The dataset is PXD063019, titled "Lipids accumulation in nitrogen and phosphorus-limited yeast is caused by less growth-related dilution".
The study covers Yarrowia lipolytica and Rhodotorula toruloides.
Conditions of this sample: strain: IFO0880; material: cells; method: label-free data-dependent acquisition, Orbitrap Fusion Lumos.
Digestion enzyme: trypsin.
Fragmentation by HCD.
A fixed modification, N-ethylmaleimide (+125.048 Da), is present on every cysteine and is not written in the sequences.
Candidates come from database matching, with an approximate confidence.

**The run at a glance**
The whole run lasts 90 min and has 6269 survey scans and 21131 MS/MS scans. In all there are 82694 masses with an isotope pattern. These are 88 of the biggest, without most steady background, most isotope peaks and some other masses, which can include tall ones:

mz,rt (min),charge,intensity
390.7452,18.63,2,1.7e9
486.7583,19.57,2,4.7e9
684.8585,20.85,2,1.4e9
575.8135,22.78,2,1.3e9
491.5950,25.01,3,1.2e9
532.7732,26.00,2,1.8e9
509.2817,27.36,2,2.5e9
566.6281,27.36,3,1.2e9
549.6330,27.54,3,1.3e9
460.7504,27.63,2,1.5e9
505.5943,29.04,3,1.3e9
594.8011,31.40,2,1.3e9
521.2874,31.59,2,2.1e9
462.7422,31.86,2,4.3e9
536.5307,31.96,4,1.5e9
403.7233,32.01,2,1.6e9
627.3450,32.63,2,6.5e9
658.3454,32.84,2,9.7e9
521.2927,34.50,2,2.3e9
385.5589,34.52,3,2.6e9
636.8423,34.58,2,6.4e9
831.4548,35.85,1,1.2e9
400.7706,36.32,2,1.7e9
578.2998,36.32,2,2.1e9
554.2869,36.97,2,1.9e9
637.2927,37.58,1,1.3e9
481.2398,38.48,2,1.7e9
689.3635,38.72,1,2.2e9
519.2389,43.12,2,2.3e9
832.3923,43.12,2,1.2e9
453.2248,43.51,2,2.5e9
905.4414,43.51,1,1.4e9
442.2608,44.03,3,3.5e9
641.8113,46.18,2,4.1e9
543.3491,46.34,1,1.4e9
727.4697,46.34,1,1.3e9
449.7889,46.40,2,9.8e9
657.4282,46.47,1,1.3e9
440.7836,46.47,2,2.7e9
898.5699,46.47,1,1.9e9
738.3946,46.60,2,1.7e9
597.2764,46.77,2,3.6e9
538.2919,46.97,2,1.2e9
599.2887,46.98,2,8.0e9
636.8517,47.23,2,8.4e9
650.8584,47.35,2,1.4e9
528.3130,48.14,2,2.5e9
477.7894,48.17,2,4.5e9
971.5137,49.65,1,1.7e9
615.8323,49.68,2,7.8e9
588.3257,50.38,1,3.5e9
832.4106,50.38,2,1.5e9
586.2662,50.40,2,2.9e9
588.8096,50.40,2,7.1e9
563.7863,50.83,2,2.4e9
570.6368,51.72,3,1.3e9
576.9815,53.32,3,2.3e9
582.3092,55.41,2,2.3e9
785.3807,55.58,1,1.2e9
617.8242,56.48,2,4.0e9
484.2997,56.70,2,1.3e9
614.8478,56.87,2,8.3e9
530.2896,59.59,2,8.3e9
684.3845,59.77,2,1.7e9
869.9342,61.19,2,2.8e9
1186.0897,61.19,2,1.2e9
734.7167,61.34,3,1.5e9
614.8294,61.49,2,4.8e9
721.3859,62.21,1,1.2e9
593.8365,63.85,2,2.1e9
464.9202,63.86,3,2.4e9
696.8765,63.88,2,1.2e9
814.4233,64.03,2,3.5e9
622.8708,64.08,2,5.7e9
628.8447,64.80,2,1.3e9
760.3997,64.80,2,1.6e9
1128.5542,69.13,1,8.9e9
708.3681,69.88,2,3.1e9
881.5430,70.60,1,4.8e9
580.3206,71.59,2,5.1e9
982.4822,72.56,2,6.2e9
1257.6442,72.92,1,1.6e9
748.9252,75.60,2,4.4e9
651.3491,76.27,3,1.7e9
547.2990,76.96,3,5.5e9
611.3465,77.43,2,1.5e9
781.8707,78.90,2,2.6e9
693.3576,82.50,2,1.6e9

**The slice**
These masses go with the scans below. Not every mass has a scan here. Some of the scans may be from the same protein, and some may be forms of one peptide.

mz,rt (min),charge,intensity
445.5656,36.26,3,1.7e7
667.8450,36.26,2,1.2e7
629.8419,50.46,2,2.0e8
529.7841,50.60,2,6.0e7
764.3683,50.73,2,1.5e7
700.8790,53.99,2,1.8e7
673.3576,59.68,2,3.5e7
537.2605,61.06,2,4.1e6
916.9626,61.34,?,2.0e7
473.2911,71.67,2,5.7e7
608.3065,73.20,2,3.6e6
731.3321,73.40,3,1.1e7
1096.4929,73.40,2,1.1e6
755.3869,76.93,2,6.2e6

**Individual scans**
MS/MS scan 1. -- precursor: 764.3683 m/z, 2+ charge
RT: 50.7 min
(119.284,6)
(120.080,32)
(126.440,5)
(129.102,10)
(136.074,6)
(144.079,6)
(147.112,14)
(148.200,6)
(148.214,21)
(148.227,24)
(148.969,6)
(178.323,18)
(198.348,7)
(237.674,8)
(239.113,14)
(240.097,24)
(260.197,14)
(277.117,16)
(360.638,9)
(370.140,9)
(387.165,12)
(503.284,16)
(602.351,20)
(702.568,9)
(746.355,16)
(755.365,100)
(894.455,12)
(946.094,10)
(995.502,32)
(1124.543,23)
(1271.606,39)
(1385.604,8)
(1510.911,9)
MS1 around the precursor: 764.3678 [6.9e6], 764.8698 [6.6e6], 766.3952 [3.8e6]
Proposed peptides:
1. QQFETEYVNEIK: 0.99
Peak annotations: 120.08 imm F, 129.10 y(1)-H2O, 136.07 imm Y, 147.11 y(1), 239.11 b(2)-H2O, 240.10 b(2)-NH3, 260.20 y(2), 277.12 FE internal, 387.17 b(3)-NH3, 503.28 y(4), 602.35 y(5), 755.37 prec-H2O++, 894.46 y(7), 995.50 y(8), 1124.54 y(9), 1271.61 y(10)

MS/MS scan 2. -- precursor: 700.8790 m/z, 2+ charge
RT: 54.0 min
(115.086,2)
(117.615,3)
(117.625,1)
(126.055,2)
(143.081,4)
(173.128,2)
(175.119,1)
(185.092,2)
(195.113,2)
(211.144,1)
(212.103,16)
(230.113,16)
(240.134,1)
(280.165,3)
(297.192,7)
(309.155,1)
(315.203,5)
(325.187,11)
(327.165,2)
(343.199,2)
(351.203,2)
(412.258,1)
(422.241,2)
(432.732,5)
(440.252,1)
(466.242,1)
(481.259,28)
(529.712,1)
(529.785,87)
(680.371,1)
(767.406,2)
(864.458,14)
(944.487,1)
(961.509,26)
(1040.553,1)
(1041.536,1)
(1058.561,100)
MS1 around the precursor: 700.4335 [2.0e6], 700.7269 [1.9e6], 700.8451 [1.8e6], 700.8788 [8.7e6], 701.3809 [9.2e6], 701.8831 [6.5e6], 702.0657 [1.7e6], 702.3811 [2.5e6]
Proposed peptides:
1. AASLPPPSTLAGYR: 0.99
Peak annotations: 115.09 a(2), 143.08 b(2), 175.12 y(1), 185.09 PS internal, 195.11 PP internal, 211.14 LP internal, 212.10 b(3)-H2O, 230.11 b(3), 315.20 a(4), 325.19 b(4)-H2O, 343.20 b(4), 412.26 a(5), 422.24 b(5)-H2O, 432.73 y(8)++, 440.25 b(5), 466.24 y(4), 481.26 y(9)++, 529.79 y(10)++, 680.37 y(6), 767.41 y(7), 864.46 y(8), 944.49 y(9)-NH3, 961.51 y(9), 1040.55 y(10)-H2O, 1041.54 y(10)-NH3, 1058.56 y(10)

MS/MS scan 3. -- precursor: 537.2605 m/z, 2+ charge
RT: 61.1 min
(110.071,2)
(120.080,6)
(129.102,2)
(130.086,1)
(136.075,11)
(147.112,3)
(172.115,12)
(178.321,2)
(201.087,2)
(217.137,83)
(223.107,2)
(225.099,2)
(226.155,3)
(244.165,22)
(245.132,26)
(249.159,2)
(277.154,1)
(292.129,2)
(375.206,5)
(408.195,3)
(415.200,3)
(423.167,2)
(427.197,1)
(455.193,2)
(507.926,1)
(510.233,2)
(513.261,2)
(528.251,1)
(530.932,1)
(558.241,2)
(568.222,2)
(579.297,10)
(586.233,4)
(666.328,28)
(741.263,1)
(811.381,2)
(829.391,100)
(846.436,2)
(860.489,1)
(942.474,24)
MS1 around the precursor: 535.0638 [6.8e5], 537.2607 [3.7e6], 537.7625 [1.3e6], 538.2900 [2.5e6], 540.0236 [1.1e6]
Proposed peptides:
1. MLYSGFMPK: 0.99
Peak annotations: 120.08 imm F, 129.10 y(1)-H2O, 130.09 y(1)-NH3, 136.08 imm Y, 147.11 y(1), 217.14 a(2), 226.16 y(2)-H2O, 244.17 y(2), 245.13 b(2), 249.16 LY-CO internal, 277.15 LY internal, 292.13 SGF internal, 375.21 y(3), 408.20 b(3), 415.20 y(7)++, 423.17 SGFM internal, 455.19 YSGF internal, 528.25 prec-H2O++, 579.30 y(5), 666.33 y(6), 811.38 y(7)-H2O, 829.39 y(7), 942.47 y(8)

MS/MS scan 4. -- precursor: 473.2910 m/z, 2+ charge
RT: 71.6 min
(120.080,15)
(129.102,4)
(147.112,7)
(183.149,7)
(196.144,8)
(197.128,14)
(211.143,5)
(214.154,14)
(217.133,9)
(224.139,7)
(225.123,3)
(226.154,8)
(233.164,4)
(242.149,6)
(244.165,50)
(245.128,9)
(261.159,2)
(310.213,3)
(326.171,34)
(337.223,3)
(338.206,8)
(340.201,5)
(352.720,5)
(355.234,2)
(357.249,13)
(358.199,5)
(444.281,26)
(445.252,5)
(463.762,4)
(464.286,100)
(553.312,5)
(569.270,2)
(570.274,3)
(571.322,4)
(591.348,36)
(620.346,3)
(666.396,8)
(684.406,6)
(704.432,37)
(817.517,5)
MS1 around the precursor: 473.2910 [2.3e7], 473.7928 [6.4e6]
Proposed peptides:
1. QLLFSLPK: 0.99
Peak annotations: 120.08 imm F, 129.10 y(1)-H2O, 147.11 y(1), 183.15 LP-CO internal, 211.14 LP internal, 214.15 a(2), 224.14 b(2)-H2O, 225.12 b(2)-NH3, 226.15 y(2)-H2O, 233.16 LF-CO internal, 242.15 b(2), 244.17 y(2), 261.16 LF internal, 337.22 b(3)-H2O, 338.21 b(3)-NH3, 352.72 y(6)++, 355.23 b(3), 357.25 y(3), 444.28 y(4), 464.29 prec-H2O++, 571.32 b(5)-H2O, 591.35 y(5), 684.41 b(6)-H2O, 704.43 y(6), 817.52 y(7)

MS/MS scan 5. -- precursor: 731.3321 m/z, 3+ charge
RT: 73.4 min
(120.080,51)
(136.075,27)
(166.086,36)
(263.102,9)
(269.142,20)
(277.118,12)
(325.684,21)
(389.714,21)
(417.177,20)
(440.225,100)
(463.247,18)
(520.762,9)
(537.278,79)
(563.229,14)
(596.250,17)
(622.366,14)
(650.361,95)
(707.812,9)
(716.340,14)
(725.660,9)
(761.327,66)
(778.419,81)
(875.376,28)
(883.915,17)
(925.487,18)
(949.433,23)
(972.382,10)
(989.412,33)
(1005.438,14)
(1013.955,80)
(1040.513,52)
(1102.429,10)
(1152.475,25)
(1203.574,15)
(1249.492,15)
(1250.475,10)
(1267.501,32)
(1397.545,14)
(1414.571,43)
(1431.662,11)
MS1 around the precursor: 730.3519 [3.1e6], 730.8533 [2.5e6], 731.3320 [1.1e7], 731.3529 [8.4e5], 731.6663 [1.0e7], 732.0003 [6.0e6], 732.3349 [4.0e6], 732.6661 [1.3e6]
Proposed peptides:
1. RAPDPLQFDYNNPTHMEF: 0.99
Peak annotations: 120.08 imm F, 136.08 imm Y, 166.09 y(1), 263.10 FD internal, 269.14 b(5)++, 277.12 y(2)-H2O, 325.68 b(6)++, 389.71 b(7)++, 440.23 b(4), 463.25 b(8)++, 520.76 b(9)++, 537.28 b(5), 563.23 y(4), 596.25 PTHME internal, 622.37 a(6), 650.36 b(6), 716.34 b(12)++, 725.66 prec-NH3+++, 761.33 y(6), 778.42 b(7), 875.38 y(7), 883.92 b(15)++, 925.49 b(8), 949.43 b(16)++, 972.38 y(8)-NH3, 989.41 y(8), 1005.44 b(17)-NH3++, 1013.96 b(17)++, 1040.51 b(9), 1152.48 y(9), 1203.57 b(10), 1249.49 y(10)-H2O, 1250.48 y(10)-NH3, 1267.50 y(10), 1397.55 y(11)-NH3, 1414.57 y(11), 1431.66 b(12)

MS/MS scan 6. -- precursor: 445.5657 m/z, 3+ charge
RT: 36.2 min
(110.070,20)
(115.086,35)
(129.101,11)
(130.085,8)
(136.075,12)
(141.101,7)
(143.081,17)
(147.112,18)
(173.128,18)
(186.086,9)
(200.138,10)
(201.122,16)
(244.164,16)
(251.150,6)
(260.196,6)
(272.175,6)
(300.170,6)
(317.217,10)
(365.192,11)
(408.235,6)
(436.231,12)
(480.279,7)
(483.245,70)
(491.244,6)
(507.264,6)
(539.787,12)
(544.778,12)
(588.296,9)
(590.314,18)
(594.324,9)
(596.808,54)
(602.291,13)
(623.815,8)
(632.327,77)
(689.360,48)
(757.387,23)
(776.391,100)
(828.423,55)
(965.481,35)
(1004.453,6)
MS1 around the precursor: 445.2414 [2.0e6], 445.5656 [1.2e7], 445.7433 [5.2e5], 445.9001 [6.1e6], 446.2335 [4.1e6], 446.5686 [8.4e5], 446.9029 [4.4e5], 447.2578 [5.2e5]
Proposed peptides:
1. AANLHAYNYGLK: 0.99
Peak annotations: 110.07 imm H, 115.09 a(2), 129.10 y(1)-H2O, 130.09 y(1)-NH3, 136.08 imm Y, 143.08 b(2), 147.11 y(1), 186.09 AN internal, 251.15 LH internal, 260.20 y(2), 317.22 y(3), 365.19 NLH internal, 436.23 ANLH internal, 480.28 y(4), 483.25 y(8)++, 507.26 b(5), 539.79 y(9)++, 588.30 y(10)-NH3++, 594.32 y(5), 596.81 y(10)++, 623.82 y(11)-NH3++, 632.33 y(11)++, 757.39 y(6), 828.42 y(7), 965.48 y(8)

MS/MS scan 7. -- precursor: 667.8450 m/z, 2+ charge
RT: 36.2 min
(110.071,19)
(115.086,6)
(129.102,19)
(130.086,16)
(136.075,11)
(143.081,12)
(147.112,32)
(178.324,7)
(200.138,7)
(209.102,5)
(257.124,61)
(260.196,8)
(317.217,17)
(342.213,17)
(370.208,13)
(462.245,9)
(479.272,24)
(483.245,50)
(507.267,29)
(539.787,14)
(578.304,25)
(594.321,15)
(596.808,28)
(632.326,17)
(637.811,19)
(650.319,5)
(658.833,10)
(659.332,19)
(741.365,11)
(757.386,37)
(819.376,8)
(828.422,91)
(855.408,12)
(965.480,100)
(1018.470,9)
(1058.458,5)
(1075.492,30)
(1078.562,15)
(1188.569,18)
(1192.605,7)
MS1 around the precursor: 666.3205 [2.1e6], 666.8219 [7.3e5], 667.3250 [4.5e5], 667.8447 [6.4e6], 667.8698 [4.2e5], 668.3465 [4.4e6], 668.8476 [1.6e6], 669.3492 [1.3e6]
The same neutral mass as scan 6, at another charge and at about the same time. Recurring here: that scan's y(5), y(6), y(7), y(8), y(8)++, y(9)++, y(10)++ and y(11)++.
Proposed peptides:
1. AANLHAYNYGLK: 0.99
Peak annotations: 110.07 imm H, 115.09 a(2), 129.10 y(1)-H2O, 130.09 y(1)-NH3, 136.08 imm Y, 143.08 b(2), 147.11 y(1), 209.10 HA internal, 257.12 b(3), 260.20 y(2), 317.22 y(3), 342.21 a(4), 370.21 b(4), 479.27 a(5), 483.25 y(8)++, 507.27 b(5), 539.79 y(9)++, 578.30 b(6), 594.32 y(5), 596.81 y(10)++, 632.33 y(11)++, 658.83 prec-H2O++, 659.33 prec-NH3++, 741.37 b(7), 757.39 y(6), 828.42 y(7), 855.41 b(8), 965.48 y(8), 1018.47 b(9), 1058.46 b(10)-NH3, 1075.49 b(10), 1078.56 y(9), 1188.57 b(11), 1192.61 y(10)

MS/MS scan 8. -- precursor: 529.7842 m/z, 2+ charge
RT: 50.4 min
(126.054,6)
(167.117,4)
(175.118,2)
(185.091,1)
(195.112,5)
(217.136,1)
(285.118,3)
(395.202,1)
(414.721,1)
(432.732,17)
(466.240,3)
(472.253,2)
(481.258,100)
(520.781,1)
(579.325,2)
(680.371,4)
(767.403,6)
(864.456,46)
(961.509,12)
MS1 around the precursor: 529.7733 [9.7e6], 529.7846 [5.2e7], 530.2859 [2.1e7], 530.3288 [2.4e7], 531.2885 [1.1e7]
Compared with scan 2, the neutral mass is about 342.19 Da lighter. Recurring here: scan 2's y(1), y(4), y(6), y(7), y(8), y(8)++, y(9) and y(9)++.
Proposed peptides:
1. PPPSTLAGYR: 0.99
Peak annotations: 167.12 a(2), 175.12 y(1), 185.09 PS internal, 195.11 b(2), 395.20 y(3), 432.73 y(8)++, 466.24 y(4), 472.25 y(9)-H2O++, 481.26 y(9)++, 520.78 prec-H2O++, 579.33 y(5), 680.37 y(6), 767.40 y(7), 864.46 y(8), 961.51 y(9)

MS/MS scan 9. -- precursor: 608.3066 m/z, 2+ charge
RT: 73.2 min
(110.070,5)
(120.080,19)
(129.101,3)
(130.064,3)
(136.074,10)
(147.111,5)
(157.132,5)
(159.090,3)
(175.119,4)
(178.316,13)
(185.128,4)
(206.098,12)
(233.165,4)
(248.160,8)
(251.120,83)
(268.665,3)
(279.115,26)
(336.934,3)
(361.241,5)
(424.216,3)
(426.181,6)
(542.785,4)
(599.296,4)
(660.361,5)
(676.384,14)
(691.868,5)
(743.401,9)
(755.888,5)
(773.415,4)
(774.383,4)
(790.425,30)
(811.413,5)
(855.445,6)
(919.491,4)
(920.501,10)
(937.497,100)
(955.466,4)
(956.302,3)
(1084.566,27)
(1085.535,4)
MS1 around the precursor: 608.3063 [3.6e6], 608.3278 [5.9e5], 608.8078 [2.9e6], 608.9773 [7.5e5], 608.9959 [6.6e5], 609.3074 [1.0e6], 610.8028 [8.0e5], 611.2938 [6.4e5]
Proposed peptides:
1. MFFNSDLLTK: 0.99
Peak annotations: 120.08 imm F, 129.10 y(1)-H2O, 147.11 y(1), 248.16 y(2), 251.12 a(2), 279.12 b(2), 361.24 y(3), 426.18 b(3), 542.79 y(9)++, 599.30 prec-H2O++, 676.38 y(6), 790.43 y(7), 919.49 y(8)-H2O, 937.50 y(8), 1084.57 y(9)

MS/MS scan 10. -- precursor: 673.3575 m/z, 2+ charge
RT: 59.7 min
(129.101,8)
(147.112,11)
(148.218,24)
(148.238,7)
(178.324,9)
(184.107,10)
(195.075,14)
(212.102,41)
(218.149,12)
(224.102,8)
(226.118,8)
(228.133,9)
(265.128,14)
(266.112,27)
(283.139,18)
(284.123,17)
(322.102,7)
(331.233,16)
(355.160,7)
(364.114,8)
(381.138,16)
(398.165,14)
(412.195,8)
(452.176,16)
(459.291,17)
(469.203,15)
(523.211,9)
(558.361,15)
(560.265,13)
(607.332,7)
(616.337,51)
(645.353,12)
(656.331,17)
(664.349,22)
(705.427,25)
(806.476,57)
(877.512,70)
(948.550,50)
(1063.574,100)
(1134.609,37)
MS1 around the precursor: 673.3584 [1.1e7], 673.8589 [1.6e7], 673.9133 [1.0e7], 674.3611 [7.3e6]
Proposed peptides:
1. NPADAATFVQLAK: 0.99
Peak annotations: 129.10 y(1)-H2O, 147.11 y(1), 184.11 a(2), 195.08 b(2)-NH3, 212.10 b(2), 218.15 y(2), 228.13 VQ internal, 265.13 b(3)-H2O, 266.11 b(3)-NH3, 283.14 b(3), 284.12 PAD internal, 331.23 y(3), 355.16 PADA internal, 381.14 b(4)-NH3, 398.17 b(4), 452.18 b(5)-NH3, 459.29 y(4), 469.20 b(5), 523.21 b(6)-NH3, 558.36 y(5), 607.33 y(12)-H2O++, 616.34 y(12)++, 664.35 prec-H2O++, 705.43 y(6), 806.48 y(7), 877.51 y(8), 948.55 y(9), 1063.57 y(10), 1134.61 y(11)

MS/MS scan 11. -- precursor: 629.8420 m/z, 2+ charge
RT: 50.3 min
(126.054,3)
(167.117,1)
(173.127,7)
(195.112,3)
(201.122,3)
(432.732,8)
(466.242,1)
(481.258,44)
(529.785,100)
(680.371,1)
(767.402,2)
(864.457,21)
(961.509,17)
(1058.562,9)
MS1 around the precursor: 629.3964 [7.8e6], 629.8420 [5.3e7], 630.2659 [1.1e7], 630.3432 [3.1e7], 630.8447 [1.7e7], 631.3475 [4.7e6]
Compared with scan 2, this peptide measures about 142.07 Da lighter. Shared peaks include that scan's y(4), y(7), y(8), y(8)++, y(9), y(9)++, y(10) and y(10)++. Shifted by that mass: scan 2's b(4) to 201.12 (b(2) here).
Proposed peptides:
1. SLPPPSTLAGYR: 0.99
Peak annotations: 167.12 PP-CO internal, 173.13 a(2), 195.11 PP internal, 201.12 b(2), 432.73 y(8)++, 466.24 y(4), 481.26 y(9)++, 529.79 y(10)++, 767.40 y(7), 864.46 y(8), 961.51 y(9), 1058.56 y(10)

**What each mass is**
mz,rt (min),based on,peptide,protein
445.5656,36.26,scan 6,AANLHAYNYGLK,Ubiquitin-activating enzyme E1 1 (A0A0K3CEN8)
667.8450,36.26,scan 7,AANLHAYNYGLK,Ubiquitin-activating enzyme E1 1 (A0A0K3CEN8)
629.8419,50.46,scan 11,SLPPPSTLAGYR,Ubiquitin-activating enzyme E1 1 (A0A0K3CEN8)
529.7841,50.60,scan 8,PPPSTLAGYR,Ubiquitin-activating enzyme E1 1 (A0A0K3CEN8)
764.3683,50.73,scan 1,QQFETEYVNEIK,Ubiquitin-activating enzyme E1 1 (A0A0K3CEN8)
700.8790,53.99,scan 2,AASLPPPSTLAGYR,Ubiquitin-activating enzyme E1 1 (A0A0K3CEN8)
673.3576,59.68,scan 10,NPADAATFVQLAK,Ubiquitin-activating enzyme E1 1 (A0A0K3CEN8)
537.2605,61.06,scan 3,MLYSGFMPK,Ubiquitin-activating enzyme E1 1 (A0A0K3CEN8)
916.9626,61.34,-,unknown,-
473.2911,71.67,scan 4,QLLFSLPK,Ubiquitin-activating enzyme E1 1 (A0A0K3CEN8)
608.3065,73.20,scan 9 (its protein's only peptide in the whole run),MFFNSDLLTK,RHTO0S24e00848g1_1 (A0A061BGW6) (rests on one peptide)
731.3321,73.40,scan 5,RAPDPLQFDYNNPTHMEF,Ubiquitin-activating enzyme E1 1 (A0A0K3CEN8)
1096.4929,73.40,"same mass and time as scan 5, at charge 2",RAPDPLQFDYNNPTHMEF,Ubiquitin-activating enzyme E1 1 (A0A0K3CEN8)
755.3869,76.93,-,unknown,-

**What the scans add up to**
- Scans 1, 2, 3, 4, 5, 6, 7, 8, 10 and 11: 9 peptides of Ubiquitin-activating enzyme E1 1 (FGENESH: predicted gene_2.686, A0A0K3CEN8). These scans cover residues 317-329, 674-693, 709-726, 730-741, 796-809 and 960-968 of its 1023 residues.